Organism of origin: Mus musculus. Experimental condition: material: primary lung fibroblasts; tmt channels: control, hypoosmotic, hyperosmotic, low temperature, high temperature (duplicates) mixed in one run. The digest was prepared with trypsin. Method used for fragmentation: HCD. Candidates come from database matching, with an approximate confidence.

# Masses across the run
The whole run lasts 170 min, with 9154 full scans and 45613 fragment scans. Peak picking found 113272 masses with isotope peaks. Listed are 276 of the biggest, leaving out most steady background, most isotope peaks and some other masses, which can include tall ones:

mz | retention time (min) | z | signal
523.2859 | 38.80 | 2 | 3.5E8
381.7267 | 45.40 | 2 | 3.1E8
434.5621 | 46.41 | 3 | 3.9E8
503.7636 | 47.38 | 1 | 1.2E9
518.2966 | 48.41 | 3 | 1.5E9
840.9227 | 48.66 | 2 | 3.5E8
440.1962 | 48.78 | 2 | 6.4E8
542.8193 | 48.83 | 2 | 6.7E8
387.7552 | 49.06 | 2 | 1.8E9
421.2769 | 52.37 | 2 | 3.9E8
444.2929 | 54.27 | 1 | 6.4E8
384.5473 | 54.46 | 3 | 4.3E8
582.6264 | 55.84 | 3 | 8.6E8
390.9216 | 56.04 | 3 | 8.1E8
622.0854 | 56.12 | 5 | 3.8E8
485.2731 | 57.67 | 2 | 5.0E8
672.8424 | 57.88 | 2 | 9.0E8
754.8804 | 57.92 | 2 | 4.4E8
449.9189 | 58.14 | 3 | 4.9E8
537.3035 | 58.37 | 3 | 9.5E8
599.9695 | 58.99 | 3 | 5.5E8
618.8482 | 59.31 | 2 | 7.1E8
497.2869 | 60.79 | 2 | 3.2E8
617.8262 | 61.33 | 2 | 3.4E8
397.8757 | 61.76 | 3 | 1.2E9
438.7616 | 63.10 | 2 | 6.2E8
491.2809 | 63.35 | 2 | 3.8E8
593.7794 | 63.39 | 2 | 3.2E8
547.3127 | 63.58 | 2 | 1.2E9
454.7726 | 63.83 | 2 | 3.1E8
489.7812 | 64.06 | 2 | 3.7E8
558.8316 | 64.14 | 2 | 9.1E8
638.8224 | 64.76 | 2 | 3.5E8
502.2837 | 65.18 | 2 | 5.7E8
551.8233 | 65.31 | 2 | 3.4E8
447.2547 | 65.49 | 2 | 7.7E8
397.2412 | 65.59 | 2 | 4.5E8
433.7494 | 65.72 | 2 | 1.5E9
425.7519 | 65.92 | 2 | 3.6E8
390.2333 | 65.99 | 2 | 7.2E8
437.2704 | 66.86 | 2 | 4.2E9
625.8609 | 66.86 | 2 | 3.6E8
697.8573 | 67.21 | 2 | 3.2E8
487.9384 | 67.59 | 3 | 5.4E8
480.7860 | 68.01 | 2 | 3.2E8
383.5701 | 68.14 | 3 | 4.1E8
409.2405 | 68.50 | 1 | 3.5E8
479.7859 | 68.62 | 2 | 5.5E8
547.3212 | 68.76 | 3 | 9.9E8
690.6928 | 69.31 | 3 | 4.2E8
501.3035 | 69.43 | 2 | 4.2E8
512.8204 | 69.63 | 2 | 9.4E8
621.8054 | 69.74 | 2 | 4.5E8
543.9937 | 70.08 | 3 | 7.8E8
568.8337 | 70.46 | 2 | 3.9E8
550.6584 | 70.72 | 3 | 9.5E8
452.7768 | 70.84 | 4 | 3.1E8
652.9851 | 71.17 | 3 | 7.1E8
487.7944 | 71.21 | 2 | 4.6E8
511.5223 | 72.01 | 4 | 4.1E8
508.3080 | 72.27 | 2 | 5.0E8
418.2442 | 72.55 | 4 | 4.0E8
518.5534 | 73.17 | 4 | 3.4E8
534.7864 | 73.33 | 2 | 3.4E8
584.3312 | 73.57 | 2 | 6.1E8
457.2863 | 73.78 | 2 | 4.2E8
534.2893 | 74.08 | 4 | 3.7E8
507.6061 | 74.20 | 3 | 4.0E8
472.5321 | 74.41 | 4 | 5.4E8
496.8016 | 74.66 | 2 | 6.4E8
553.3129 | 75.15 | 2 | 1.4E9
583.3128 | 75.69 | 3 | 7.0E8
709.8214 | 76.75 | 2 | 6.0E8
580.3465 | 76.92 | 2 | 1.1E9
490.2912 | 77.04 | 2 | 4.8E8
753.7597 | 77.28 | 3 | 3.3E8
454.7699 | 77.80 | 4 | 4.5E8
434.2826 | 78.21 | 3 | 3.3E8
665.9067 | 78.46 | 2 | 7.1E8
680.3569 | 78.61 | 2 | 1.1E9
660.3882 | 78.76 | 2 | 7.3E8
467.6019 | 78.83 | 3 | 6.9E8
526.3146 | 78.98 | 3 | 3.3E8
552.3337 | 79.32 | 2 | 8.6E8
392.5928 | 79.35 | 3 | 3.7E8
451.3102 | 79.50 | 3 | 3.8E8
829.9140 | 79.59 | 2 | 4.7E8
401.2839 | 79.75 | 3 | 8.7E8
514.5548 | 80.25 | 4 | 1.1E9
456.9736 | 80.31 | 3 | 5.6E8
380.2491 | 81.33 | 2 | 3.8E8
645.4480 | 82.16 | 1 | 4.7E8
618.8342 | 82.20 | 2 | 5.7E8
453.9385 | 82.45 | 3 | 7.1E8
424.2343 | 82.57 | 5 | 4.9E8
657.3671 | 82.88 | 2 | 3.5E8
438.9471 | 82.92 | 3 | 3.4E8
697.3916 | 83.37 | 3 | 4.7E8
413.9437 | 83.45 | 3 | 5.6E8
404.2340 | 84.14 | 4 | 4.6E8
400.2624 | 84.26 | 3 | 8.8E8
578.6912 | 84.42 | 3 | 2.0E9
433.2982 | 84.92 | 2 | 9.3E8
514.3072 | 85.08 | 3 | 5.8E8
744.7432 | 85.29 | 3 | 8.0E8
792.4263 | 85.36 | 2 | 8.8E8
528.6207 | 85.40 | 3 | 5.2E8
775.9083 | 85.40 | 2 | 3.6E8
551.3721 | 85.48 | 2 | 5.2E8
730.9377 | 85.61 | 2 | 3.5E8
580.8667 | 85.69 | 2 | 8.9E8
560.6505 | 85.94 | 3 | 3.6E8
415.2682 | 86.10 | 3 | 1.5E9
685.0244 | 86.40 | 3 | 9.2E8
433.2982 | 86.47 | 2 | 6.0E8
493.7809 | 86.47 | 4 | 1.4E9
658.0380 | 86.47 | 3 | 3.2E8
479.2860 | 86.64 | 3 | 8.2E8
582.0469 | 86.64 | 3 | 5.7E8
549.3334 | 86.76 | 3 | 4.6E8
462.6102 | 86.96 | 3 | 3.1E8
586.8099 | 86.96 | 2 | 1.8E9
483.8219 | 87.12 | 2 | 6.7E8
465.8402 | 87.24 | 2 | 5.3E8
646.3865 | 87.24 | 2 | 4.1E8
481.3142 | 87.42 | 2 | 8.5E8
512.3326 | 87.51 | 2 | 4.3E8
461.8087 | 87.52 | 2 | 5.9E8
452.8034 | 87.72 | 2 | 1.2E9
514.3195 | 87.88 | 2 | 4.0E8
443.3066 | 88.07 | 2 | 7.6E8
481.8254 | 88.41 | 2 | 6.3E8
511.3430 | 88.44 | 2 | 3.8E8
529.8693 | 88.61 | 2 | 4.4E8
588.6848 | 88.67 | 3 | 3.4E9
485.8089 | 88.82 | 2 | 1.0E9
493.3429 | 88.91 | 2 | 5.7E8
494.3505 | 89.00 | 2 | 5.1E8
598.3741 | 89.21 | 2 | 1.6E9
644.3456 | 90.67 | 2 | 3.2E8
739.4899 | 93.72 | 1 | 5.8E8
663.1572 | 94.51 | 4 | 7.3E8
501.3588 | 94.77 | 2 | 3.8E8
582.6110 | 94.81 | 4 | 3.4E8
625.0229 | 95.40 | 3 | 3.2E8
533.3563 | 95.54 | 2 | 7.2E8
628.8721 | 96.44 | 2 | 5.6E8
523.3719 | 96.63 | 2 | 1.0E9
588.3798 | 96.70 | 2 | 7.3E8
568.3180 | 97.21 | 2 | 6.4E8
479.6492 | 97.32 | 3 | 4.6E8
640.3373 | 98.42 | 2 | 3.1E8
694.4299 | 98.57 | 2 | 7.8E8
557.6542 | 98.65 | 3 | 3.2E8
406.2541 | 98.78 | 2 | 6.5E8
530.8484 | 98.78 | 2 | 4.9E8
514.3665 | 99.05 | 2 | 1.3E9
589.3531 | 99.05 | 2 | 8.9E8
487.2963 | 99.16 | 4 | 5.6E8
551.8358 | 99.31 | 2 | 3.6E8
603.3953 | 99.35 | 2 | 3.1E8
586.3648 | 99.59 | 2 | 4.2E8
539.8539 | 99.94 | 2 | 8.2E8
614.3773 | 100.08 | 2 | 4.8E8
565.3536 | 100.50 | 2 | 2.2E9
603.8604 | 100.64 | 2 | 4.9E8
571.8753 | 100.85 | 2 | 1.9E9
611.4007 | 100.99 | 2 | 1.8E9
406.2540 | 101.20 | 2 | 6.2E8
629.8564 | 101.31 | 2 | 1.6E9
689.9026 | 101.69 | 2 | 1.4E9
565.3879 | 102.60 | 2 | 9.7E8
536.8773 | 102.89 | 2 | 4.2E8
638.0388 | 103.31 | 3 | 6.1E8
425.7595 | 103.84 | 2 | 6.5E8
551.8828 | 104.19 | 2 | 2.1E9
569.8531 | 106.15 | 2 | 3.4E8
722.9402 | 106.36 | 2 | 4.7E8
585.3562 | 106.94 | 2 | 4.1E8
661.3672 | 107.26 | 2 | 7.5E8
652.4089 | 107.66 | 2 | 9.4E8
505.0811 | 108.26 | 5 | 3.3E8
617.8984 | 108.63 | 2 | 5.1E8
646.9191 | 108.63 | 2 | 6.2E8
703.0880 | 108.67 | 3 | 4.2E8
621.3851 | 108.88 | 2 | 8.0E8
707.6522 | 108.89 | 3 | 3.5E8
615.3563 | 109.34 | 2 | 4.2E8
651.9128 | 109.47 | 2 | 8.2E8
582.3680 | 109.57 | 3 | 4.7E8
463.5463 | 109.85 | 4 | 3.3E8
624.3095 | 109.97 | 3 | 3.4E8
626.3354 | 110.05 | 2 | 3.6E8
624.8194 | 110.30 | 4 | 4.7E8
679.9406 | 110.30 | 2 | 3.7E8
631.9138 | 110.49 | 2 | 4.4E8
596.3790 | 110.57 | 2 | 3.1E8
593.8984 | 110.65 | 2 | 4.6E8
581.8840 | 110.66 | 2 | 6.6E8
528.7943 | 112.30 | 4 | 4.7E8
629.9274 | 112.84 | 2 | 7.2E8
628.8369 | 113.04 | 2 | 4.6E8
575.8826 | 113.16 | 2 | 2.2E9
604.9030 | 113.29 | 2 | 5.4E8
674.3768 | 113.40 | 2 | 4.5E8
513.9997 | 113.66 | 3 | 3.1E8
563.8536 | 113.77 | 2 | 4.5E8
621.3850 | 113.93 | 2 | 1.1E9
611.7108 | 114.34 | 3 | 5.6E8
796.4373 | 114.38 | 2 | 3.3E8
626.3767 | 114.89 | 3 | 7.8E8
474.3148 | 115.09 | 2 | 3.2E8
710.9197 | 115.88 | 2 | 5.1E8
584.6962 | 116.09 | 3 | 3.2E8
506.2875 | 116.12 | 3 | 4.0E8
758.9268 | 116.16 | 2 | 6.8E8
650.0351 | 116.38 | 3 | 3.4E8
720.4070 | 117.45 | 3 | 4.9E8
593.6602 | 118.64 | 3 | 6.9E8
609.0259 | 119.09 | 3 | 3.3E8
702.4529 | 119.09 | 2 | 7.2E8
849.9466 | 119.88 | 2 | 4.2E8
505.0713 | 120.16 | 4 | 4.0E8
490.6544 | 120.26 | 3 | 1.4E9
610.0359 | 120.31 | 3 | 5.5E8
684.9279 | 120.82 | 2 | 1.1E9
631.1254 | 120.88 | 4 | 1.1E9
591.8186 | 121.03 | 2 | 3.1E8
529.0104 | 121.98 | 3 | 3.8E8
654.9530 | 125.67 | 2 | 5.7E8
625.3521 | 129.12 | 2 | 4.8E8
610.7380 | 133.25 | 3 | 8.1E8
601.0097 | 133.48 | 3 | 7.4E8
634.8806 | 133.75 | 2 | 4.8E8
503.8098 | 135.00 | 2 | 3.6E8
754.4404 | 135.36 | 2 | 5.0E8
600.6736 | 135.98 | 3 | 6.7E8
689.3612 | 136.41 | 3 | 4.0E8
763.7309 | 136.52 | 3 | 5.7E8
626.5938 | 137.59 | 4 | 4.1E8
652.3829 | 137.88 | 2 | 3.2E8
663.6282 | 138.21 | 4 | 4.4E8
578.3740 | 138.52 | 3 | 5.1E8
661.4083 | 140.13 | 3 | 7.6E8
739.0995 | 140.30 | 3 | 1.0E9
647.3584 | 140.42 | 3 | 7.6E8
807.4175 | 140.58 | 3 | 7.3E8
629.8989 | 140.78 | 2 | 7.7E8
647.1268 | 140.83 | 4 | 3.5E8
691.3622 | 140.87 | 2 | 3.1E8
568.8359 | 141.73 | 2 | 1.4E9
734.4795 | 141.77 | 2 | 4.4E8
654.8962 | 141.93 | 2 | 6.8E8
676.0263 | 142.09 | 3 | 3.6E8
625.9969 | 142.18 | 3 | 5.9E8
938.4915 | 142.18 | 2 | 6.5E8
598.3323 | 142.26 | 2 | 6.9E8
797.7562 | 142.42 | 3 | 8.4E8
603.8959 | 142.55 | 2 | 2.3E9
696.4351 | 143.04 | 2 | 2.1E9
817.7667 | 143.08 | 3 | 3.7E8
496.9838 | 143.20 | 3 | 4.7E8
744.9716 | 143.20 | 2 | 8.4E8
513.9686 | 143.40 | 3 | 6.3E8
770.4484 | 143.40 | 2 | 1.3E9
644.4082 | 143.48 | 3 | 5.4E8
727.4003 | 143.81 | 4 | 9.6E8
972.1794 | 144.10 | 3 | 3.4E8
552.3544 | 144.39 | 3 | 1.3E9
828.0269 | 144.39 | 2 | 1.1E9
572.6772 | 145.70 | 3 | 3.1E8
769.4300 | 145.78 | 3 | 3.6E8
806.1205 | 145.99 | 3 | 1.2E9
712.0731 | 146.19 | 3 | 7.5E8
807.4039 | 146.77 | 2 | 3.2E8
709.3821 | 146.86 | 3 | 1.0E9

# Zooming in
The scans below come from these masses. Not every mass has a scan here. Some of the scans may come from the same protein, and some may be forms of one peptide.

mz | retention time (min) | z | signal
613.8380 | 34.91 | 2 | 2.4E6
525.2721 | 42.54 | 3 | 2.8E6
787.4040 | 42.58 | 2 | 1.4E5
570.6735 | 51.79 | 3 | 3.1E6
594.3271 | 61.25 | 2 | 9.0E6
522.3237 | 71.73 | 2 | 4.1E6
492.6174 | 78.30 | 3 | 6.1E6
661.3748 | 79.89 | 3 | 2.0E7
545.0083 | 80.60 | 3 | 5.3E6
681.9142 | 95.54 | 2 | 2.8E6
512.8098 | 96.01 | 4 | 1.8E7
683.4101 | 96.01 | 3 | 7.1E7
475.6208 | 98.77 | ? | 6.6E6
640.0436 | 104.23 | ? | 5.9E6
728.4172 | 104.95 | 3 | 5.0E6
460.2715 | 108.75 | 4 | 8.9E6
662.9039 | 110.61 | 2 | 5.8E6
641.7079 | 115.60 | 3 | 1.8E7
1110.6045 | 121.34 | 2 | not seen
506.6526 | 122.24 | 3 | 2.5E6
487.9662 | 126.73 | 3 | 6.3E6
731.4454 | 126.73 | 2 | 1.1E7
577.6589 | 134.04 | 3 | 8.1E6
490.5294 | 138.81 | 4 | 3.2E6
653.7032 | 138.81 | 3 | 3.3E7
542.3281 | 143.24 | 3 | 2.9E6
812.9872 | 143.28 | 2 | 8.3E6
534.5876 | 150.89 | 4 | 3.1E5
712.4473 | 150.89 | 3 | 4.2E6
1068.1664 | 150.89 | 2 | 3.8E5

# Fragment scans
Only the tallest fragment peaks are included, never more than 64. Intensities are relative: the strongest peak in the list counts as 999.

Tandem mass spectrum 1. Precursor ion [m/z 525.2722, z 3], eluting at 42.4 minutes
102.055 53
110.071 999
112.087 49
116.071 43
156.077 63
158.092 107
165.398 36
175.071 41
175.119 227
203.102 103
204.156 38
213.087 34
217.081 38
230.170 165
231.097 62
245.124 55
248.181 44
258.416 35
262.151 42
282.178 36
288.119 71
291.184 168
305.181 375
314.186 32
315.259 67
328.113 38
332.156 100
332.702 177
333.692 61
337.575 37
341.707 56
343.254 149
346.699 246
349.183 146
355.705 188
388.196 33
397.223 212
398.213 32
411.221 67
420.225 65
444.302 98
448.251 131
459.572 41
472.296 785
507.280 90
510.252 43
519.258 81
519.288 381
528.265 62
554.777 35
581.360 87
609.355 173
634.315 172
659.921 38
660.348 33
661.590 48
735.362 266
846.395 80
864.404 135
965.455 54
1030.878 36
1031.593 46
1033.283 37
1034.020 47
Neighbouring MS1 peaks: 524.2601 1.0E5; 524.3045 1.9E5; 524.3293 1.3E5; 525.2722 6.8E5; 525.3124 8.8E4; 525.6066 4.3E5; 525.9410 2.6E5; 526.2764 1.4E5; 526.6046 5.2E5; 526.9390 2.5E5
Labelled peaks: 175.119 y1 +R, 262.151 y2 +S, 349.183 y3 +S, 448.251 y4 +V, 519.288 y5 +A, 634.315 y6 +D, 735.362 y7 +T, 864.404 y8 +E, 965.455 y9 +T, 343.254 b1 +(tmt)-I, 472.296 b2 +E, 609.355 b3 +H, 305.181 b3++, 355.705 b4++ +T, 420.225 b5++ +E, 528.265 b7++ +TD, 158.092 y1-NH3, 245.124 y2-NH3, 332.156 y3-NH3, 846.395 y8-H2O, 346.699 b4-H2O++, 411.221 b5-H2O++, 519.258 b7-H2O++, 554.777 b8-H2O++, 315.259 a1, 444.302 a2, 581.360 a3, 175.071 internal SS, 203.102 internal TE-CO, 213.087 internal TE-H2O, 217.081 internal TD, 231.097 internal TE, 288.119 internal TDA, 102.055 imm. E, 110.071 imm. H, 112.087 imm. R-NH3, 230.170 whole tag
Peptide matches:
  (tmt)-IEHTETDAVSSR	confident, 99%

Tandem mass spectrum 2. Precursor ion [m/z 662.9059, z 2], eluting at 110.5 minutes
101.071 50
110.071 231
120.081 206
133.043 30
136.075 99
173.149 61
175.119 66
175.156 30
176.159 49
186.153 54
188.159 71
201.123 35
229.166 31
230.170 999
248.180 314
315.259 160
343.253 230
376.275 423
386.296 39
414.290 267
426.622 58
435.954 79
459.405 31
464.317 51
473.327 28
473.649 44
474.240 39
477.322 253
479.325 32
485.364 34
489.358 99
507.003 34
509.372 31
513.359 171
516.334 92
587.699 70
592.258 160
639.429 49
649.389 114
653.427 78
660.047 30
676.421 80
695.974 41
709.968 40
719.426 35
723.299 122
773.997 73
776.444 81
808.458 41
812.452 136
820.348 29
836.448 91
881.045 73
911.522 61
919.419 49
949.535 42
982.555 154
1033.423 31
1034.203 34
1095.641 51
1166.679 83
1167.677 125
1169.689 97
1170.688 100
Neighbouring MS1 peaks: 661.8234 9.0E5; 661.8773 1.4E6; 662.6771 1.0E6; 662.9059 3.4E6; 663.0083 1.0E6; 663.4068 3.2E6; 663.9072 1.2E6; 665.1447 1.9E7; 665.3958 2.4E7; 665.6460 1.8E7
Labelled peaks: 376.275 y1 +K(tmt), 489.358 y2 +L, 649.389 y3 +C(cam), 812.452 y4 +Y, 911.522 y5 +V, 982.555 y6 +A, 343.253 b1 +(tmt)-L, 414.290 b2 +A, 513.359 b3 +V, 676.421 b4 +Y, 836.448 b5 +C(cam), 949.535 b6 +L, 315.259 a1, 386.296 a2, 485.364 a3, 808.458 a5, 133.043 imm. C(cam), 136.075 imm. Y, 230.170 whole tag
Peptide matches:
  (tmt)-LAVYC(cam)LK(tmt)	confident, 99%
Probable second peptide in the scan: (tmt)-SC(cam)DMPVFENSITK(tmt) [z=3] - 477.322 y2, 592.258 b3, 723.299 b4, 820.348 b5, 919.419 b6

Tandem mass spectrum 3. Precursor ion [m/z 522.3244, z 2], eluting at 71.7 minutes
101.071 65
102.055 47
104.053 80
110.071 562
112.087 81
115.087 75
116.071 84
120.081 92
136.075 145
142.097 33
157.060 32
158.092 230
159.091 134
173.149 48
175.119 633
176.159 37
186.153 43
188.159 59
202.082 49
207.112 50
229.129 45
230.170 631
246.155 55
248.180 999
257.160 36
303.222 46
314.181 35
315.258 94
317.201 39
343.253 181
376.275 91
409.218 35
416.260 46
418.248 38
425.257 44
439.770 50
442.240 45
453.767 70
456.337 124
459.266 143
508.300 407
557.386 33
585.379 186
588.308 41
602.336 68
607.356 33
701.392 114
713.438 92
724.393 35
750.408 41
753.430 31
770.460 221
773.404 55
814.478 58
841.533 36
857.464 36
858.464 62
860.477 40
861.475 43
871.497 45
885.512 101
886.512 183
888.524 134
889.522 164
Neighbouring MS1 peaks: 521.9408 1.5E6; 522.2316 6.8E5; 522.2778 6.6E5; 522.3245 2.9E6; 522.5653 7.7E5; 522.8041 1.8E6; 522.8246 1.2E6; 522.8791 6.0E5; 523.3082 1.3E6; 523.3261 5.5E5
Labelled peaks: 175.119 y1 +R, 459.266 y4 +QGV, 588.308 y5 +E, 701.392 y6 +L, 343.253 b1 +(tmt)-L, 456.337 b2 +L, 585.379 b3 +E, 713.438 b4 +Q, 770.460 b5 +G, 158.092 y1-NH3, 257.160 y2-NH3, 314.181 y3-NH3, 442.240 y4-NH3, 753.430 b5-NH3, 315.258 a1, 557.386 a3, 101.071 imm. Q, 102.055 imm. E, 112.087 imm. R-NH3, 230.170 whole tag
Peptide matches:
  (tmt)-LLEQGVR	confident, 99%

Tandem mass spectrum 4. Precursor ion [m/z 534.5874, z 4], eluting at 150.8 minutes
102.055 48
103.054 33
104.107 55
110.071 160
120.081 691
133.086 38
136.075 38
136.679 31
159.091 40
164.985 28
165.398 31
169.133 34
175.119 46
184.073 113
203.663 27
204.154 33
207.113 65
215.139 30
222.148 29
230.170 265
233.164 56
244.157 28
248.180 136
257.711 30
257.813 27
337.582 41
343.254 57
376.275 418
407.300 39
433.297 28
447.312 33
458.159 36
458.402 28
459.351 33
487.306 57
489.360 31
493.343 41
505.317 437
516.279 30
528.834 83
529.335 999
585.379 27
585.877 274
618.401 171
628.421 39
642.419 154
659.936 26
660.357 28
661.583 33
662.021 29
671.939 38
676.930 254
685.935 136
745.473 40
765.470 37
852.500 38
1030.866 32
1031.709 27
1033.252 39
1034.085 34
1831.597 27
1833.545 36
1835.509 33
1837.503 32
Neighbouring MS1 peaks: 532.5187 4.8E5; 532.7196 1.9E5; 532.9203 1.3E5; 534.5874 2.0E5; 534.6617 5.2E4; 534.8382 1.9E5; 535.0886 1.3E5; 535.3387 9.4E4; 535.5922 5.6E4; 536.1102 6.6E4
Labelled peaks: 376.275 y1 +K(tmt), 505.317 y2 +E, 618.401 y3 +L, 765.470 y4 +F, 852.500 y5 +S, 343.254 b1 +(tmt)-I, 407.300 b3++ +LK(tmt), 529.335 b5++ +ED, 585.877 b6++ +I, 642.419 b7++ +L, 685.935 b8++ +S, 487.306 y2-H2O, 244.157 y2-H2O++, 676.930 b8-H2O++, 102.055 imm. E, 120.081 imm. F, 230.170 whole tag
Peptide matches:
  (tmt)-ILK(tmt)EDILSFLEK(tmt)	confident, 99%

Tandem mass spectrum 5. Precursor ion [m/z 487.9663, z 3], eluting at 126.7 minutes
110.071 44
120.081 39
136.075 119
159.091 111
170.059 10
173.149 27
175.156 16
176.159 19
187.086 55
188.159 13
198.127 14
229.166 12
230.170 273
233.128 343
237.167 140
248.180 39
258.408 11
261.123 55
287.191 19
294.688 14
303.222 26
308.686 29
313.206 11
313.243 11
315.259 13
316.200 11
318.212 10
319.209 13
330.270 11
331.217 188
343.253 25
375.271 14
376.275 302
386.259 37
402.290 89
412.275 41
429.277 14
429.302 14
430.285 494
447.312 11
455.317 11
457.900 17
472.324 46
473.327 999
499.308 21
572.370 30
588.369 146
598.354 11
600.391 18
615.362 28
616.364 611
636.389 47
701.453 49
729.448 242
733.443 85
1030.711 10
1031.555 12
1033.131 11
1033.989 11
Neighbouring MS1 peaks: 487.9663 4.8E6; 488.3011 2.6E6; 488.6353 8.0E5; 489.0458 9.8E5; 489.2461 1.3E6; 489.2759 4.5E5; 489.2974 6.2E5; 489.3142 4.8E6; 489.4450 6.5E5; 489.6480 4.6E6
Labelled peaks: 376.275 y1 +K(tmt), 473.327 y2 +P, 237.167 y2++, 636.389 y3 +Y, 733.443 y4 +P, 331.217 b1 +(tmt)-T, 430.285 b2 +V, 616.364 b3 +W, 729.448 b4 +I, 455.317 y2-H2O, 412.275 b2-H2O, 598.354 b3-H2O, 303.222 a1, 402.290 a2, 588.369 a3, 701.453 a4, 233.128 internal PY-CO, 261.123 internal PY, 136.075 imm. Y, 159.091 imm. W, 230.170 whole tag
Peptide matches:
  (tmt)-TVWIPYPK(tmt)	confident, 99%

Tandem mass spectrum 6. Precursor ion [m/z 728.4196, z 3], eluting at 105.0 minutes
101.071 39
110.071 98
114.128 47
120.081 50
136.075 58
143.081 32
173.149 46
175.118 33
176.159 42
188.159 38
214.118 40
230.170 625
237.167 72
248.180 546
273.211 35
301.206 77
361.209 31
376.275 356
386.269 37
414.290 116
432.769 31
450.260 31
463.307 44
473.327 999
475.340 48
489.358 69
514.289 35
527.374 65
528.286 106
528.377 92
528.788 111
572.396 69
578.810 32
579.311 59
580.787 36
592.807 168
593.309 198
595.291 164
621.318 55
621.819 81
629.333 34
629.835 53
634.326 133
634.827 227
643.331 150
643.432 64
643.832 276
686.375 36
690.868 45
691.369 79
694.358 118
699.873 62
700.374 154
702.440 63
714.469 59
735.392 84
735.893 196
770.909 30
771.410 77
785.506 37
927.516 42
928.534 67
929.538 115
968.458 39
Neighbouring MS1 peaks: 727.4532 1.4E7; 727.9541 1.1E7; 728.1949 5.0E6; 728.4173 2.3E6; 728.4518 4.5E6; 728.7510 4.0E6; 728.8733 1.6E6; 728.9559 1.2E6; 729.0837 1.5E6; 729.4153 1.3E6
Labelled peaks: 376.275 y1 +K(tmt), 473.327 y2 +P, 237.167 y2++, 572.396 y3 +V, 643.432 y4 +A, 714.469 y5 +A, 785.506 y6 +A, 386.269 b1 +(tmt)-R, 927.516 b6, 528.286 b7++ +Q, 592.807 b8++ +E, 643.331 b9++ +T, 699.873 b10++ +L, 735.392 b11++ +A, 770.909 b12++ +A, 634.326 b9-H2O++, 690.868 b10-H2O++, 214.118 internal AAA, 101.071 imm. Q, 230.170 whole tag, 528.788 b7++ iso1, 593.309 b8++ iso1
Peptide matches:
  (tmt)-RPEESVQETLAAAVPK(tmt)	confident, 99%

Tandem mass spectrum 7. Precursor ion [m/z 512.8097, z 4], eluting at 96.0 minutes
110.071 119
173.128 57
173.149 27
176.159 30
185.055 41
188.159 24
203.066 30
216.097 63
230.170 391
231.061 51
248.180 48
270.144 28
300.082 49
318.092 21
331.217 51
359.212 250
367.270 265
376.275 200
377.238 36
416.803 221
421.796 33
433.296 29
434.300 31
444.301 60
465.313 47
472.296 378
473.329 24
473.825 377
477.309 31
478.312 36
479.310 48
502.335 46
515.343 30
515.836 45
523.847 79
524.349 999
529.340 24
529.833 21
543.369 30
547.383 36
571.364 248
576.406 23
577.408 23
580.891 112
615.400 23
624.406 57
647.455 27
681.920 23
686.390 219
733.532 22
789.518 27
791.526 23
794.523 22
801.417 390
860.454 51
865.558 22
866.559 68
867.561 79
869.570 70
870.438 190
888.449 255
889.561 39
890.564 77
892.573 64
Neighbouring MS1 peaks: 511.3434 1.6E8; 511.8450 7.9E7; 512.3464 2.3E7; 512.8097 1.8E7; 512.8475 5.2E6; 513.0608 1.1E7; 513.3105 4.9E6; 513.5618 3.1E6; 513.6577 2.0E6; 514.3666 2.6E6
Labelled peaks: 376.275 y1 +K(tmt), 733.532 y2 +K(tmt), 367.270 y2++, 416.803 y3++ +V, 473.825 y4++ +N, 524.349 y5++ +T, 580.891 y6++ +I, 624.406 y7++ +S, 681.920 y8++ +D, 359.212 b1 +(tmt)-E, 472.296 b2 +L, 571.364 b3 +V, 686.390 b4 +D, 801.417 b5 +D, 888.449 b6 +S, 465.313 y4-NH3++, 515.343 y5-H2O++, 515.836 y5-NH3++, 615.400 y7-H2O++, 870.438 b6-H2O, 331.217 a1, 444.301 a2, 543.369 a3, 860.454 a6, 185.055 internal DS-H2O, 203.066 internal DS, 216.097 internal TN, 231.061 internal DD, 300.082 internal DDS-H2O, 318.092 internal DDS, 230.170 whole tag
Peptide matches:
  (tmt)-ELVDDSITNVK(tmt)K(tmt)	confident, 99%

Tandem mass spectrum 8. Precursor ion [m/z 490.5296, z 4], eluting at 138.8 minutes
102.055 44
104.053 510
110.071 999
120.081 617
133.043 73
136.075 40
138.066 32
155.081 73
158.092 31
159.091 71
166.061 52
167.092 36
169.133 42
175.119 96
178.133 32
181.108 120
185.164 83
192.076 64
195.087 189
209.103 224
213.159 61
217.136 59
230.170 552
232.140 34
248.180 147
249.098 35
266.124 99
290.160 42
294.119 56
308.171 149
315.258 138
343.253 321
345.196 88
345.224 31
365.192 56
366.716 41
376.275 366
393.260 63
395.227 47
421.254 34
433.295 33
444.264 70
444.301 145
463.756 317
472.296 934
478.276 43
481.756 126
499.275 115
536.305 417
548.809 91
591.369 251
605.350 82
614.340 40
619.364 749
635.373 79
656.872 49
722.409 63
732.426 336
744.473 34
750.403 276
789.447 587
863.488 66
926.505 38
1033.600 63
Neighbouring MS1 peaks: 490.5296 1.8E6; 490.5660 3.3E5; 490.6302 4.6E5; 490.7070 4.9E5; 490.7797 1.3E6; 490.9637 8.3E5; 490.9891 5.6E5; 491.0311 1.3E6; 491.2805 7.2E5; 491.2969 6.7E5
Labelled peaks: 376.275 y1 +K(tmt), 536.305 y2 +C(cam), 635.373 y3 +V, 732.426 y4 +P, 366.716 y4++, 789.447 y5 +G, 395.227 y5++, 926.505 y6 +H, 463.756 y6++, 499.275 y7++ +A, 548.809 y8++ +V, 605.350 y9++ +L, 343.253 b1 +(tmt)-L, 472.296 b2 +E, 619.364 b3 +F, 750.403 b4 +M, 863.488 b5 +L, 1033.600 b7 +VA, 614.340 b9++ +HG, 315.258 a1, 444.301 a2, 591.369 a3, 722.409 a4, 155.081 internal GP, 167.092 internal HG-CO, 181.108 internal AH-CO, 185.164 internal LV-CO, 195.087 internal HG, 209.103 internal AH, 213.159 internal LV, 266.124 internal AHG, 308.171 internal VAH, 365.192 internal VAHG, 421.254 internal LVAH, 102.055 imm. E, 104.053 imm. M, 110.071 imm. H, 120.081 imm. F, 133.043 imm. C(cam), 230.170 whole tag
Peptide matches:
  (tmt)-LEFMLVAHGPVC(cam)K(tmt)	confident, 99%

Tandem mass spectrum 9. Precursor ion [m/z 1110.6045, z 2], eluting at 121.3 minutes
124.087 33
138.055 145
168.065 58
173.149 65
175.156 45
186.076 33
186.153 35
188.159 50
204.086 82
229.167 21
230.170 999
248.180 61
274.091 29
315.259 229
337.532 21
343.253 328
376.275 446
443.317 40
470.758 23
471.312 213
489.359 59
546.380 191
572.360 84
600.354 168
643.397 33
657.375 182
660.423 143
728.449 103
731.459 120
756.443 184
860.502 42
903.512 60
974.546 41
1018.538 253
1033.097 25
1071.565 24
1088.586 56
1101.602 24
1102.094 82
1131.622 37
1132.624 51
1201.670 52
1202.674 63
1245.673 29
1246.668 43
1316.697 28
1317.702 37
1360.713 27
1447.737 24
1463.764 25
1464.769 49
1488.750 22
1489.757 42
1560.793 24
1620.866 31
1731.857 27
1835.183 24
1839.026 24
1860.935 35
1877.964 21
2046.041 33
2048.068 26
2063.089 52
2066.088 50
Labelled peaks: 376.275 y1 +K(tmt), 489.359 y2 +I, 546.380 y3 +G, 660.423 y4 +N, 731.459 y5 +A, 860.502 y6 +E, 974.546 y7 +N, 1088.586 y8 +N, 1201.670 y9 +I, 1316.697 y10 +D, 1463.764 y11 +F, 343.253 b1 +(tmt)-I, 471.312 b2 +Q, 600.354 b3 +E, 657.375 b4 +G, 756.443 b5 +V, 903.512 b6 +F, 1018.538 b7 +D, 1131.622 b8 +I, 1245.673 b9 +N, 1488.750 b11 +NE, 643.397 y4-NH3, 1071.565 y8-NH3, 1731.857 y14-NH3, 315.259 a1, 443.317 a2, 572.360 a3, 728.449 a5, 230.170 whole tag, 1132.624 b8 iso1, 1202.674 y9 iso1, 1246.668 b9 iso1, 1317.702 y10 iso1, 1464.769 y11 iso1, 1489.757 b11 iso1
Peptide matches:
  (tmt)-IQEGVFDINNEANGIK(tmt) selected as M+1	probable, 90%

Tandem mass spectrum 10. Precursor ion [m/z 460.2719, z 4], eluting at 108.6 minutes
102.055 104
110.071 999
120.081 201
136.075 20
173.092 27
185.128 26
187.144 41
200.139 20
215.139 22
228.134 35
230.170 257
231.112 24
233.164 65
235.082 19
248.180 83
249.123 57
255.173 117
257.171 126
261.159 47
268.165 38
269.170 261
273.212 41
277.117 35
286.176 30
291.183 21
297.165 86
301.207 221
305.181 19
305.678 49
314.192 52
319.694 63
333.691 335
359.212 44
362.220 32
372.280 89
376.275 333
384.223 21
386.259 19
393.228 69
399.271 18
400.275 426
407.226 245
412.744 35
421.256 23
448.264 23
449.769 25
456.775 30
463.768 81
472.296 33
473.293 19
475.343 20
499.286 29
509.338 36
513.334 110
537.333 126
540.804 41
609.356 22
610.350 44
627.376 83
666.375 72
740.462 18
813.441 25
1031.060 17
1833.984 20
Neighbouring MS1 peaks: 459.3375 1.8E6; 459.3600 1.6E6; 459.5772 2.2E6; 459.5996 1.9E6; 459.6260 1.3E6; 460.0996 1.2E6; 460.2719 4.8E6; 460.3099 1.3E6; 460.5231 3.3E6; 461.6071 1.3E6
Labelled peaks: 376.275 y1 +K(tmt), 513.334 y2 +H, 257.171 y2++, 627.376 y3 +N, 314.192 y3++, 740.462 y4 +L, 421.256 y5++ +T, 456.775 y6++ +A, 301.207 b1 +(tmt)-A, 400.275 b2 +V, 537.333 b3 +H, 269.170 b3++, 666.375 b4 +E, 333.691 b4++, 813.441 b5 +F, 407.226 b5++, 463.768 b6++ +L, 499.286 b7++ +A, 610.350 y3-NH3, 305.678 y3-NH3++, 362.220 y4-NH3++, 412.744 y5-NH3++, 448.264 y6-NH3++, 540.804 b8-H2O++, 273.212 a1, 372.280 a2, 509.338 a3, 173.092 internal AT, 185.128 internal LA, 187.144 internal TL-CO, 200.139 internal LN-CO, 215.139 internal TL, 228.134 internal LN, 233.164 internal FL-CO, 249.123 internal EF-CO, 261.159 internal FL, 268.165 internal LAT-H2O, 277.117 internal EF, 286.176 internal LAT, 102.055 imm. E, 110.071 imm. H, 120.081 imm. F, 230.170 whole tag
Peptide matches:
  (tmt)-AVHEFLATLNHK(tmt)	confident, 99%

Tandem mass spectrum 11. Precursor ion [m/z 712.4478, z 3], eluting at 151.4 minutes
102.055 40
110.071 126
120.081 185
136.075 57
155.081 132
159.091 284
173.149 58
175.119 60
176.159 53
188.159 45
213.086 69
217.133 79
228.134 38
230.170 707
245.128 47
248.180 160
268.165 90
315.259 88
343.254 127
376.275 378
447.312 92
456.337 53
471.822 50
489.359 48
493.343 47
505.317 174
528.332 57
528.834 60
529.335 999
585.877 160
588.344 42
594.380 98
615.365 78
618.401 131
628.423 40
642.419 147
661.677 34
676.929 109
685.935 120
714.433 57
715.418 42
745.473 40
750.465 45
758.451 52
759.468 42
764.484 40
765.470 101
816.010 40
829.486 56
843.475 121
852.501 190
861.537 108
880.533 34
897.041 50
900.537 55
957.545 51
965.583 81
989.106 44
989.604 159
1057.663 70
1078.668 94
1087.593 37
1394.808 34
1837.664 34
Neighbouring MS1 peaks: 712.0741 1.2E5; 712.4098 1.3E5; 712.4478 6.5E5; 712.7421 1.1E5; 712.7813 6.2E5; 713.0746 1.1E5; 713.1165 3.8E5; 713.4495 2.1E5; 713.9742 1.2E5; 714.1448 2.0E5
The same neutral mass as scan 4, at another charge. The peaks in common include that scan's b6++, b7++, b8++, y1, y2, y3, y4 and y5.
Labelled peaks: 376.275 y1 +K(tmt), 505.317 y2 +E, 618.401 y3 +L, 765.470 y4 +F, 852.501 y5 +S, 965.583 y6 +L, 1078.668 y7 +I, 897.041 y11++, 343.254 b1 +(tmt)-I, 456.337 b2 +L, 471.822 b4++ +K(tmt)E, 1057.663 b5 +D, 529.335 b5++, 585.877 b6++ +I, 642.419 b7++ +L, 685.935 b8++ +S, 759.468 b9++ +F, 816.010 b10++ +L, 880.533 b11++ +E, 588.344 y8-H2O++, 676.929 b8-H2O++, 750.465 b9-H2O++, 315.259 a1, 715.418 internal LK(tmt)ED, 102.055 imm. E, 120.081 imm. F, 230.170 whole tag
Peptide matches:
  (tmt)-ILK(tmt)EDILSFLEK(tmt)	confident, 99%

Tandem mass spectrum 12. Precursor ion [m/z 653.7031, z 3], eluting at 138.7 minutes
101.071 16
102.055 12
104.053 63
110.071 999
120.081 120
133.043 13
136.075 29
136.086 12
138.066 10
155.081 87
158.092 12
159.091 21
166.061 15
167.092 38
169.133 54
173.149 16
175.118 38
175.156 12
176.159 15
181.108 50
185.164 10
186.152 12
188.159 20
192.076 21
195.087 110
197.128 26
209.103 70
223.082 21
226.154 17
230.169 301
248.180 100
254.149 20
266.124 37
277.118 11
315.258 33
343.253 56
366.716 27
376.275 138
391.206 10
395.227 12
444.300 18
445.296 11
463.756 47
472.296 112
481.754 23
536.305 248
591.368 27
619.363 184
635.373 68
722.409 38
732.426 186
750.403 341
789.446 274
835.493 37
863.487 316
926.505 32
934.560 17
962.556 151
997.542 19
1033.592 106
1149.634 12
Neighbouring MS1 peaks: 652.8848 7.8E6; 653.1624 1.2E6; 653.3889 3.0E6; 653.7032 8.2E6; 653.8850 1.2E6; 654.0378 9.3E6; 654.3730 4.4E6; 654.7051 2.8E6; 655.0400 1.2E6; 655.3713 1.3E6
The same neutral mass as scan 8, at another charge and at about the same time. The peaks in common include scan 8's y2, y3, y4, y4++, y5, y5++, y6 and y6++.
Labelled peaks: 376.275 y1 +K(tmt), 536.305 y2 +C(cam), 635.373 y3 +V, 732.426 y4 +P, 366.716 y4++, 789.446 y5 +G, 395.227 y5++, 926.505 y6 +H, 463.756 y6++, 997.542 y7 +A, 343.253 b1 +(tmt)-L, 472.296 b2 +E, 619.363 b3 +F, 750.403 b4 +M, 863.487 b5 +L, 962.556 b6 +V, 1033.592 b7 +A, 315.258 a1, 444.300 a2, 591.368 a3, 722.409 a4, 835.493 a5, 934.560 a6, 155.081 internal GP, 167.092 internal HG-CO, 169.133 internal PV-CO, 181.108 internal AH-CO, 195.087 internal HG, 197.128 internal PV, 209.103 internal AH, 254.149 internal GPV, 266.124 internal AHG, 277.118 internal EF, 391.206 internal HGPV, 102.055 imm. E, 104.053 imm. M, 110.071 imm. H, 120.081 imm. F, 133.043 imm. C(cam), 230.169 whole tag
Peptide matches:
  (tmt)-LEFMLVAHGPVC(cam)K(tmt)	confident, 99%

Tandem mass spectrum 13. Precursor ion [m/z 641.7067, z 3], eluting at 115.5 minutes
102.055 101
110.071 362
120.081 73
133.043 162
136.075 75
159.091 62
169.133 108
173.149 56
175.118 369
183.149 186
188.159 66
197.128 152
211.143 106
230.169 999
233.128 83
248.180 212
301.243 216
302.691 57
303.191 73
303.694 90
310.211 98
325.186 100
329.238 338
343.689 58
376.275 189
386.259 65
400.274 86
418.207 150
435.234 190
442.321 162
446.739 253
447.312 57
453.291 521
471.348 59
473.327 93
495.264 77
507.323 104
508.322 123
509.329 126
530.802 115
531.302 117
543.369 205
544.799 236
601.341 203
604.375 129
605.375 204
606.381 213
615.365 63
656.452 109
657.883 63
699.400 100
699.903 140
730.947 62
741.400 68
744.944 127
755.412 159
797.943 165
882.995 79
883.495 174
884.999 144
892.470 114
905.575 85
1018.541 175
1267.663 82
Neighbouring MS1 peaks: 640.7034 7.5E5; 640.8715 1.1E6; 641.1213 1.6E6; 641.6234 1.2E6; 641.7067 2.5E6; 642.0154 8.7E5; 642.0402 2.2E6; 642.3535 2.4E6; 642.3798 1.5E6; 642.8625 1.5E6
Labelled peaks: 175.118 y1 +R, 435.234 y3 +PY, 905.575 y5 +LK(tmt), 453.291 y5++, 1267.663 y8 +C(cam)SD, 741.400 y10++ +TL, 797.943 y11++ +L, 329.238 b1 +(tmt)-V, 442.321 b2 +L, 543.369 b3 +T, 656.452 b4 +L, 1018.541 b7 +C(cam)SD, 744.944 b9++ +LK(tmt), 418.207 y3-NH3, 301.243 a1, 133.043 imm. C(cam), 136.075 imm. Y, 230.169 whole tag
Peptide matches:
  (tmt)-VLTLC(cam)SDLK(tmt)PYR	confident, 99%

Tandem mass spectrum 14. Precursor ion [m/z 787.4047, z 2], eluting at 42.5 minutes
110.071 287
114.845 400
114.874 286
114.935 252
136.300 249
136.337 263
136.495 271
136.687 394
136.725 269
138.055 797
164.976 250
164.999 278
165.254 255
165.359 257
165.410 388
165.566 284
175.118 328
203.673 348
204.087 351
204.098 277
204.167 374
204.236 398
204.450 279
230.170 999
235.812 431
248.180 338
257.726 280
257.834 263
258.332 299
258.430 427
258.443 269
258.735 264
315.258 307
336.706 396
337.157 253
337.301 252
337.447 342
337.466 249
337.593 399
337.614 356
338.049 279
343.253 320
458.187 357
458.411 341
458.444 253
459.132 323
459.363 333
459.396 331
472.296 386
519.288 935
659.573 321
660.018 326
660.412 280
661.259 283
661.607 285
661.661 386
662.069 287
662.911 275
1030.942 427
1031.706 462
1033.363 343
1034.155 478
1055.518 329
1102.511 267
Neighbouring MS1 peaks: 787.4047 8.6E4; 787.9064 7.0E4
The same neutral mass as scan 1, in a different charge state and at about the same time. Shared peaks include that scan's b1, b2, y1 and y5.
Labelled peaks: 175.118 y1 +R, 519.288 y5, 1102.511 y10, 343.253 b1 +(tmt)-I, 472.296 b2 +E, 1055.518 b7, 315.258 a1, 110.071 imm. H, 230.170 whole tag
Peptide matches:
  (tmt)-IEHTETDAVSSR	probable, 90%

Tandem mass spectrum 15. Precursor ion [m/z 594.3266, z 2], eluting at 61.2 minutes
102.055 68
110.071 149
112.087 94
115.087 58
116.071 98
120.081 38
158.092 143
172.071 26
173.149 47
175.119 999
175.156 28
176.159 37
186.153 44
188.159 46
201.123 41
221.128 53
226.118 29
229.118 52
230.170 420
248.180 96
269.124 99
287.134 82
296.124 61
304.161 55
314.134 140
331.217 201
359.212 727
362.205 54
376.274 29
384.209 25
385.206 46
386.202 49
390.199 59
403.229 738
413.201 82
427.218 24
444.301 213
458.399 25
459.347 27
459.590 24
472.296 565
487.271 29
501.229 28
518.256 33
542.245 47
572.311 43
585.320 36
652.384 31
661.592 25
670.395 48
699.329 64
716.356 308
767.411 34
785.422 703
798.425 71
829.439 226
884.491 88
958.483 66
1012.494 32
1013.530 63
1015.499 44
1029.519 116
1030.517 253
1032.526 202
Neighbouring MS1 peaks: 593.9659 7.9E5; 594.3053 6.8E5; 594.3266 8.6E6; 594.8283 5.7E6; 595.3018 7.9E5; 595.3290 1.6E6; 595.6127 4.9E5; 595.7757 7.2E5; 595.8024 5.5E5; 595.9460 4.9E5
Labelled peaks: 175.119 y1 +R, 304.161 y2 +E, 403.229 y3 +V, 518.256 y4 +D, 716.356 y6 +PT, 829.439 y7 +I, 359.212 b1 +(tmt)-E, 472.296 b2 +I, 670.395 b4 +PT, 785.422 b5 +D, 884.491 b6 +V, 1013.530 b7 +E, 158.092 y1-NH3, 287.134 y2-NH3, 386.202 y3-NH3, 501.229 y4-NH3, 699.329 y6-NH3, 652.384 b4-H2O, 767.411 b5-H2O, 331.217 a1, 444.301 a2, 585.320 parent-H2O++, 201.123 internal VE-CO, 229.118 internal VE, 296.124 internal PTD-H2O, 314.134 internal PTD, 413.201 internal PTDV, 427.218 internal IPTD, 542.245 internal PTDVE, 102.055 imm. E, 112.087 imm. R-NH3, 230.170 whole tag
Peptide matches:
  (tmt)-EIPTDVER	confident, 99%

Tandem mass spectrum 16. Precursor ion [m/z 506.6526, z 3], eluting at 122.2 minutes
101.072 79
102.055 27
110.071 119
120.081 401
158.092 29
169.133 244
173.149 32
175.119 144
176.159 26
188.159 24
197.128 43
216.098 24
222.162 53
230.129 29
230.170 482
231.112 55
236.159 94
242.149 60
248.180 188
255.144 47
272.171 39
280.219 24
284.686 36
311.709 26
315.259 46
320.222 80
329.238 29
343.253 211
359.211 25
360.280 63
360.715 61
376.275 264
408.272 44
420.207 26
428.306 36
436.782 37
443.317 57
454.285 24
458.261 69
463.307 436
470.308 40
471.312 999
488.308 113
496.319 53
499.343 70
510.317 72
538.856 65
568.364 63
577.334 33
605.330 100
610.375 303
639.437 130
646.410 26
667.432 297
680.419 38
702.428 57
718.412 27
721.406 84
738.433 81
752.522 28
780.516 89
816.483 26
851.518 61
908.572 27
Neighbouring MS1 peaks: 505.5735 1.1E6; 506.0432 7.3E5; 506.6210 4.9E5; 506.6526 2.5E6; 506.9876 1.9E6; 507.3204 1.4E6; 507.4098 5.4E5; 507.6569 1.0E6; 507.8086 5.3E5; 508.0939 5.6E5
Labelled peaks: 376.275 y1 +K(tmt), 463.307 y2 +S, 610.375 y3 +F, 738.433 y4 +Q, 851.518 y5 +L, 343.253 b1 +(tmt)-L, 471.312 b2 +Q, 568.364 b3 +P, 667.432 b4 +V, 780.516 b5 +L, 908.572 b6 +Q, 721.406 y4-NH3, 360.715 y4-H2O++, 454.285 b2-NH3, 315.259 a1, 443.317 a2, 639.437 a4, 752.522 a5, 169.133 internal PV-CO, 197.128 internal PV, 242.149 internal LQ, 101.072 imm. Q, 120.081 imm. F, 230.170 whole tag
Peptide matches:
  (tmt)-LQPVLQFSK(tmt)	confident, 99%

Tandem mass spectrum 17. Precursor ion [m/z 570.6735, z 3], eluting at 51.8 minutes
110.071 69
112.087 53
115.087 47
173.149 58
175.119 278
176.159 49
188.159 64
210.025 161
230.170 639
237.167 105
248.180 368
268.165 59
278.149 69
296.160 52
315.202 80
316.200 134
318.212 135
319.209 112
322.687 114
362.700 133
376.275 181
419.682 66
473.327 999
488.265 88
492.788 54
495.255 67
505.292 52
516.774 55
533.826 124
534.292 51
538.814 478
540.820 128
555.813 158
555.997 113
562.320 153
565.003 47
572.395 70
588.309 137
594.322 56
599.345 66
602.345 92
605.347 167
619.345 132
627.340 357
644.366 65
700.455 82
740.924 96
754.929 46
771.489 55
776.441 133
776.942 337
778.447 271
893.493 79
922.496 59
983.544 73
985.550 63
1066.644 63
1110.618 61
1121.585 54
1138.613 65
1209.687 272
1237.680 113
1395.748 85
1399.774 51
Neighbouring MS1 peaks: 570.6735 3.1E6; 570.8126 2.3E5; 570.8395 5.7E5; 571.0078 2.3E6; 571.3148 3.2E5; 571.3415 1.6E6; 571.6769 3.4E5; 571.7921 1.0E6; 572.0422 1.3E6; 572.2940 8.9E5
Labelled peaks: 376.275 y1 +K(tmt), 473.327 y2 +P, 237.167 y2++, 572.395 y3 +V, 700.455 y5 +GA, 771.489 y6 +A, 1066.644 y9 +PPT, 533.826 y9++, 488.265 b3 +(tmt)-SNG, 644.366 b4 +R, 322.687 b4++, 534.292 b9++, 1138.613 b10 +A, 1237.680 b11 +V, 619.345 b11++, 627.340 b4-NH3, 362.700 b5-NH3++, 922.496 b7-NH3, 1121.585 b10-NH3, 1110.618 a10, 1209.687 a11, 268.165 internal AVP, 278.149 internal PPT-H2O, 296.160 internal PPT, 495.255 internal PPTAGA, 112.087 imm. R-NH3, 230.170 whole tag
Peptide matches:
  (tmt)-SNGRPPTAGAVPK(tmt)	confident, 99%

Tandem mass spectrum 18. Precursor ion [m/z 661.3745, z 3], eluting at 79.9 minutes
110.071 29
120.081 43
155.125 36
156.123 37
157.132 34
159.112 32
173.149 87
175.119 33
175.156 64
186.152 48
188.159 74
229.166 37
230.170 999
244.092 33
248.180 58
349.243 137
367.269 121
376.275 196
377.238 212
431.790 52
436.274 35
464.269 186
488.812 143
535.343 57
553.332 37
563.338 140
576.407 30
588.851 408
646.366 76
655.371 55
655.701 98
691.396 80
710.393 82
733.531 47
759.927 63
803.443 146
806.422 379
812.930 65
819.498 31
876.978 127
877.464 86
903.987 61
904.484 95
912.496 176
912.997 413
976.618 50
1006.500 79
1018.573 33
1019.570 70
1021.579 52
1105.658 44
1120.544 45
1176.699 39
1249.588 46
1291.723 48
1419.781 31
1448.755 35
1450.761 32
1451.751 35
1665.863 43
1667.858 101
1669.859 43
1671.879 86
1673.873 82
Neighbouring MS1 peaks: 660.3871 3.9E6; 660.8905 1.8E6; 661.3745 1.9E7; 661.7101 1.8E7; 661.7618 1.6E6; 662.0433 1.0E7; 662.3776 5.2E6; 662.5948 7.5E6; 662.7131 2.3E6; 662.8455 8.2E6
Labelled peaks: 376.275 y1 +K(tmt), 733.531 y2 +K(tmt), 367.269 y2++, 431.790 y3++ +E, 976.618 y4 +N, 488.812 y4++, 1105.658 y5 +E, 553.332 y5++, 1176.699 y6 +A, 588.851 y6++, 1291.723 y7 +D, 646.366 y7++, 1419.781 y8 +Q, 710.393 y8++, 759.927 y9++ +V, 803.443 y10++ +S, 377.238 b1 +(tmt)-F, 464.269 b2 +S, 563.338 b3 +V, 691.396 b4 +Q, 806.422 b5 +D, 877.464 b6 +A, 1006.500 b7 +E, 1120.544 b8 +N, 1249.588 b9 +E, 349.243 a1, 436.274 a2, 535.343 a3, 655.371 parent-H2O+++, 655.701 parent-NH3+++, 244.092 internal QD, 120.081 imm. F, 230.170 whole tag
Peptide matches:
  (tmt)-FSVQDAENEK(tmt)K(tmt)	confident, 99%

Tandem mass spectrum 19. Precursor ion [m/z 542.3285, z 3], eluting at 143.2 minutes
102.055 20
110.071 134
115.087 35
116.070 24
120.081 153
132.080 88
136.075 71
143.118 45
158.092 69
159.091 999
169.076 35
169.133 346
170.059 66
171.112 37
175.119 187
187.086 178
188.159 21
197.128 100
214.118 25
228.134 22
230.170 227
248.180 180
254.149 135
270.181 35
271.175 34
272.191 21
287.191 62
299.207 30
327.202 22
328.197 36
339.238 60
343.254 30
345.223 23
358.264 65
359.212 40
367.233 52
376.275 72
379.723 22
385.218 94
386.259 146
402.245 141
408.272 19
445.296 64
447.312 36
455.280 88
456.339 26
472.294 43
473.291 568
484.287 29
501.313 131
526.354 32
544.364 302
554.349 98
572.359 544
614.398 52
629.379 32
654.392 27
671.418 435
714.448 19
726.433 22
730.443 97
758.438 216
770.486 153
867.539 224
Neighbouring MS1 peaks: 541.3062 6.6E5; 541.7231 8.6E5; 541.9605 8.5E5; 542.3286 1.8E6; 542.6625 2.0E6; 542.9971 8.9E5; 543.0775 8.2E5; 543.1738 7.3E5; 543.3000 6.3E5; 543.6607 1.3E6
Labelled peaks: 175.119 y1 +R, 345.223 y3 +GL, 402.245 y4 +G, 501.313 y5 +V, 614.398 y6 +L, 671.418 y7 +G, 770.486 y8 +V, 867.539 y9 +P, 287.191 b1 +(tmt)-G, 386.259 b2 +V, 473.291 b3 +S, 572.359 b4 +V, 758.438 b5 +W, 158.092 y1-NH3, 271.175 y2-NH3, 328.197 y3-NH3, 385.218 y4-NH3, 484.287 y5-NH3, 654.392 y7-NH3, 455.280 b3-H2O, 554.349 b4-H2O, 358.264 a2, 445.296 a3, 544.364 a4, 730.443 a5, 143.118 internal GL-CO, 169.133 internal PV-CO, 171.112 internal GL, 197.128 internal PV, 214.118 internal VGG, 228.134 internal GGL, 254.149 internal PVG, 270.181 internal VGL, 327.202 internal GLVG, 367.233 internal PVGL, 159.091 imm. W, 230.170 whole tag
Peptide matches:
  (tmt)-GVSVWPVGLVGGLR	confident, 99%

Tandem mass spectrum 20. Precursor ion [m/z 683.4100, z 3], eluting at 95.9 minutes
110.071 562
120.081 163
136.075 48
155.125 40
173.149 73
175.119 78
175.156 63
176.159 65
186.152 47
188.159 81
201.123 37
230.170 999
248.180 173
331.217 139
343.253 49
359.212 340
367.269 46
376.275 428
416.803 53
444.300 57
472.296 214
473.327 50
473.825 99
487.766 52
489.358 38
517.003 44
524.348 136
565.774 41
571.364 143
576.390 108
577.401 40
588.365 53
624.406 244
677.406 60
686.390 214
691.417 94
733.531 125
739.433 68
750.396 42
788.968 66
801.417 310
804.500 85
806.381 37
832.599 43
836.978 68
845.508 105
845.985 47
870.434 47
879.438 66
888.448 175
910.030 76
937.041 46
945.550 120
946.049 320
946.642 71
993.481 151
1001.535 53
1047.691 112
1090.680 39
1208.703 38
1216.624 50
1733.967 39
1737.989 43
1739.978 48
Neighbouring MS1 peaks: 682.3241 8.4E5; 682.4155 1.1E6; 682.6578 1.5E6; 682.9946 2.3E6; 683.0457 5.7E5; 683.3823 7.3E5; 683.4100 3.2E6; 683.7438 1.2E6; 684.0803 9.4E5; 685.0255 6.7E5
Same neutral mass as scan 7, at another charge and at about the same time. Shared peaks include that scan's b6, y1, y2, y2++, y3++, y4++, y5++ and y7++.
Labelled peaks: 376.275 y1 +K(tmt), 733.531 y2 +K(tmt), 367.269 y2++, 832.599 y3 +V, 416.803 y3++, 946.642 y4 +N, 473.825 y4++, 1047.691 y5 +T, 524.348 y5++, 624.406 y7++ +SI, 739.433 y9++ +DD, 788.968 y10++ +V, 845.508 y11++ +L, 359.212 b1 +(tmt)-E, 472.296 b2 +L, 571.364 b3 +V, 686.390 b4 +D, 801.417 b5 +D, 888.448 b6 +S, 1001.535 b7 +I, 1216.624 b9 +TN, 836.978 b11++ +VK(tmt), 870.434 b6-H2O, 331.217 a1, 444.300 a2, 677.406 parent-H2O+++, 201.123 internal SI, 230.170 whole tag
Peptide matches:
  (tmt)-ELVDDSITNVK(tmt)K(tmt)	confident, 99%

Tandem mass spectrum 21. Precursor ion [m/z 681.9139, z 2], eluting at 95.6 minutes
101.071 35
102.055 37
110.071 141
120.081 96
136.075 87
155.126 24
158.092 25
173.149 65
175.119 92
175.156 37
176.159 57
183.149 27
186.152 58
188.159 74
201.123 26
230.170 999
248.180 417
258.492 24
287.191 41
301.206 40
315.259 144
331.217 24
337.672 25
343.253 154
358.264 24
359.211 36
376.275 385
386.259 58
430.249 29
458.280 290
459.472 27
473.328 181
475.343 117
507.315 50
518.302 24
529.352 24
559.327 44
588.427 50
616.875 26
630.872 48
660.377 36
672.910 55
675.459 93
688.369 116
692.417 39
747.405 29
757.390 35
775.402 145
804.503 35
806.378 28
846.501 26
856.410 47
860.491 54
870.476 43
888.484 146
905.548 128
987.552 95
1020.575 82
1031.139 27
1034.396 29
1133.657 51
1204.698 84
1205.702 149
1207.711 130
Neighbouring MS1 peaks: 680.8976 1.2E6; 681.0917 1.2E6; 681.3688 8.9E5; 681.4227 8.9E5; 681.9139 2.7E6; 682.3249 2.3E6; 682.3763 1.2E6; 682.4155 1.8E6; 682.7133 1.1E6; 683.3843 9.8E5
Labelled peaks: 376.275 y1 +K(tmt), 475.343 y2 +V, 588.427 y3 +L, 675.459 y4 +S, 804.503 y5 +E, 905.548 y6 +T, 1020.575 y7 +D, 343.253 b1 +(tmt)-L, 458.280 b2 +D, 559.327 b3 +T, 688.369 b4 +E, 775.402 b5 +S, 888.484 b6 +L, 987.552 b7 +V, 358.264 y1-H2O, 757.390 b5-H2O, 870.476 b6-H2O, 315.259 a1, 660.377 a4, 747.405 a5, 860.491 a6, 672.910 parent-H2O++, 102.055 imm. E, 230.170 whole tag
Peptide matches:
  (tmt)-LDTESLVK(tmt)	confident, 99%

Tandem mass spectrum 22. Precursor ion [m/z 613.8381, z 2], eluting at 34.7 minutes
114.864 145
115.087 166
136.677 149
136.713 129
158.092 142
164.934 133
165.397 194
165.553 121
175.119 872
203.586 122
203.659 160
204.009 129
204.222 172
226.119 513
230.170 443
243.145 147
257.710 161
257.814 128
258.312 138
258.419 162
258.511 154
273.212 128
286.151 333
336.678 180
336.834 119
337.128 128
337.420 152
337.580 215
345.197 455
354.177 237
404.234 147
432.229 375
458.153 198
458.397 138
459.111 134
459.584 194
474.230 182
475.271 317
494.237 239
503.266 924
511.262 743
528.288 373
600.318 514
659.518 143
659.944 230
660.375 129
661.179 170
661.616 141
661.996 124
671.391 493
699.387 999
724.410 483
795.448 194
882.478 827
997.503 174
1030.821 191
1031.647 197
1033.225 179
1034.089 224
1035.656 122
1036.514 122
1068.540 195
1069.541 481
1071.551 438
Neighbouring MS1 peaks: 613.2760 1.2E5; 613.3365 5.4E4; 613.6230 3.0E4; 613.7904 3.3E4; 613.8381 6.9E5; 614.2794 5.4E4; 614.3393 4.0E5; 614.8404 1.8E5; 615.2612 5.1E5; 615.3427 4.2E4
Labelled peaks: 175.119 y1 +R, 528.288 y4 +PQQ, 724.410 y6 +PV, 795.448 y7 +A, 882.478 y8 +S, 345.197 b1 +(tmt)-D, 432.229 b2 +S, 503.266 b3 +A, 600.318 b4 +P, 699.387 b5 +V, 158.092 y1-NH3, 286.151 y2-NH3, 511.262 y4-NH3, 404.234 a2, 475.271 a3, 671.391 a5, 226.119 internal PQ, 354.177 internal PQQ, 230.170 whole tag
Peptide matches:
  (tmt)-DSAPVPQQR	confident, 99%

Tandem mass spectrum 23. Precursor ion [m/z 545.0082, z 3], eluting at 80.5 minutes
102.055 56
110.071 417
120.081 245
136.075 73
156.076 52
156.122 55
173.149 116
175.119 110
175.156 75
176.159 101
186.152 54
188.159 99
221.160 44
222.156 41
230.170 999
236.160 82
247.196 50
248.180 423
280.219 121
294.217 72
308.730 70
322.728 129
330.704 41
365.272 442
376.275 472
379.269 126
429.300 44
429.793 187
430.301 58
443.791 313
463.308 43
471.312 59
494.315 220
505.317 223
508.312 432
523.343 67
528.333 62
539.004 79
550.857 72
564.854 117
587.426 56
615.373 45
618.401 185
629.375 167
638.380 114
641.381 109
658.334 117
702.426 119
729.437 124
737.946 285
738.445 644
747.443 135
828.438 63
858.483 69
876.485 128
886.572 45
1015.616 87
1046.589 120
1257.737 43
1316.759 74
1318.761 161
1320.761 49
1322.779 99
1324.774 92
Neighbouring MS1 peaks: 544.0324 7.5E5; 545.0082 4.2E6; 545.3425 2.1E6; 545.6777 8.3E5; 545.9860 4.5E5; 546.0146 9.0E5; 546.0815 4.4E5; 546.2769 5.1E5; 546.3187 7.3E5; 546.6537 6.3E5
Labelled peaks: 376.275 y1 +K(tmt), 505.317 y2 +E, 618.401 y3 +L, 747.443 y4 +E, 876.485 y5 +E, 1046.589 y7 +GI, 587.426 b1 +(tmt)-K(tmt), 294.217 b1++, 322.728 b2++ +G, 379.269 b3++ +I, 886.572 b4 +E, 443.791 b4++, 1015.616 b5 +E, 508.312 b5++, 564.854 b6++ +L, 1257.737 b7 +E, 629.375 b7++, 729.437 y4-H2O, 539.004 parent-H2O+++, 102.055 imm. E, 230.170 whole tag
Peptide matches:
  (tmt)-K(tmt)GIEELEK(tmt)	confident, 99%

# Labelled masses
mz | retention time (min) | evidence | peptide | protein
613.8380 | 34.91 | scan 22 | (tmt)-DSAPVPQQR | Bod1l
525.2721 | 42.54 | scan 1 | (tmt)-IEHTETDAVSSR | Tmem63b
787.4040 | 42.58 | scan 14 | (tmt)-IEHTETDAVSSR | Tmem63b
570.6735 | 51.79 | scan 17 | (tmt)-SNGRPPTAGAVPK(tmt) | Tmem63b
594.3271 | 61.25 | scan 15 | (tmt)-EIPTDVER | Bod1l
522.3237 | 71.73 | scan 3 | (tmt)-LLEQGVR | Pold1
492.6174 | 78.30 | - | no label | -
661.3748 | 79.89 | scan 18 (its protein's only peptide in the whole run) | (tmt)-FSVQDAENEK(tmt)K(tmt) | Slc39a10 (rests on one peptide)
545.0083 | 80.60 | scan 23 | (tmt)-K(tmt)GIEELEK(tmt) | Spast
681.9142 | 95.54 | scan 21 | (tmt)-LDTESLVK(tmt) | Htt
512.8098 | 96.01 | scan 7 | (tmt)-ELVDDSITNVK(tmt)K(tmt) | Pcmt1
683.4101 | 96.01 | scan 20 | (tmt)-ELVDDSITNVK(tmt)K(tmt) | Pcmt1
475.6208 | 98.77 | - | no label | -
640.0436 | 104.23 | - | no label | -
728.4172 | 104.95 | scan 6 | (tmt)-RPEESVQETLAAAVPK(tmt) | Htt
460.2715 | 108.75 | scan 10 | (tmt)-AVHEFLATLNHK(tmt) | Bod1l
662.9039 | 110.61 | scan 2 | (tmt)-LAVYC(cam)LK(tmt) | Pold1
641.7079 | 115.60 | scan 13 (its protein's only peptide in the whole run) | (tmt)-VLTLC(cam)SDLK(tmt)PYR | Cd109 (rests on one peptide)
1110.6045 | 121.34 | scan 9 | (tmt)-IQEGVFDINNEANGIK(tmt) selected as M+1 | Rab2a
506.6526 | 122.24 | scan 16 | (tmt)-LQPVLQFSK(tmt) | Spast
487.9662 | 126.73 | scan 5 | (tmt)-TVWIPYPK(tmt) | Dpp4
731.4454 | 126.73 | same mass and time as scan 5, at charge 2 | (tmt)-TVWIPYPK(tmt) | Dpp4
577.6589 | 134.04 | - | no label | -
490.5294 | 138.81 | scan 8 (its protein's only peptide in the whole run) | (tmt)-LEFMLVAHGPVC(cam)K(tmt) | Fosl2 (rests on one peptide)
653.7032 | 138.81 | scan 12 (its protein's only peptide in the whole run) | (tmt)-LEFMLVAHGPVC(cam)K(tmt) | Fosl2 (rests on one peptide)
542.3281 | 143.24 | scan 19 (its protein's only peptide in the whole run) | (tmt)-GVSVWPVGLVGGLR | B3gat3 (rests on one peptide)
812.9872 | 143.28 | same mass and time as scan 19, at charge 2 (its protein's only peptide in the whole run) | (tmt)-GVSVWPVGLVGGLR | B3gat3 (rests on one peptide)
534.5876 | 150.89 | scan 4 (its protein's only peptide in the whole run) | (tmt)-ILK(tmt)EDILSFLEK(tmt) | Dbt (rests on one peptide)
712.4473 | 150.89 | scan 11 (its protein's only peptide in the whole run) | (tmt)-ILK(tmt)EDILSFLEK(tmt) | Dbt (rests on one peptide)
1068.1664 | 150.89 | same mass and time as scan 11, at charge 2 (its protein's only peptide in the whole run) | (tmt)-ILK(tmt)EDILSFLEK(tmt) | Dbt (rests on one peptide)

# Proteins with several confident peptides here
- Scans 1, 14 and 17: 2 peptides of Mechanosensitive cation channel TMEM63B (Tmem63b, Q3TWI9). These scans cover residues 743-767 of its 832 residues.
- Scans 2 and 3: 2 peptides of DNA polymerase delta catalytic subunit (Pold1, P52431). These scans cover residues 224-230 and 506-512 of its 1105 residues.
- Scans 6 and 21: 2 peptides of Huntingtin (Htt, P42859). These scans cover residues 198-213 and 2871-2878 of its 3119 residues.
- Scans 10, 15 and 22: 3 peptides of Biorientation of chromosomes in cell division protein 1-like 1 (Bod1l, E9Q6J5). These scans cover residues 152-163, 1448-1455 and 1469-1477 of its 3032 residues.
- Scans 16 and 23: 2 peptides of Spastin (Spast, Q9QYY8). These scans cover residues 149-156 and 196-204 of its 614 residues.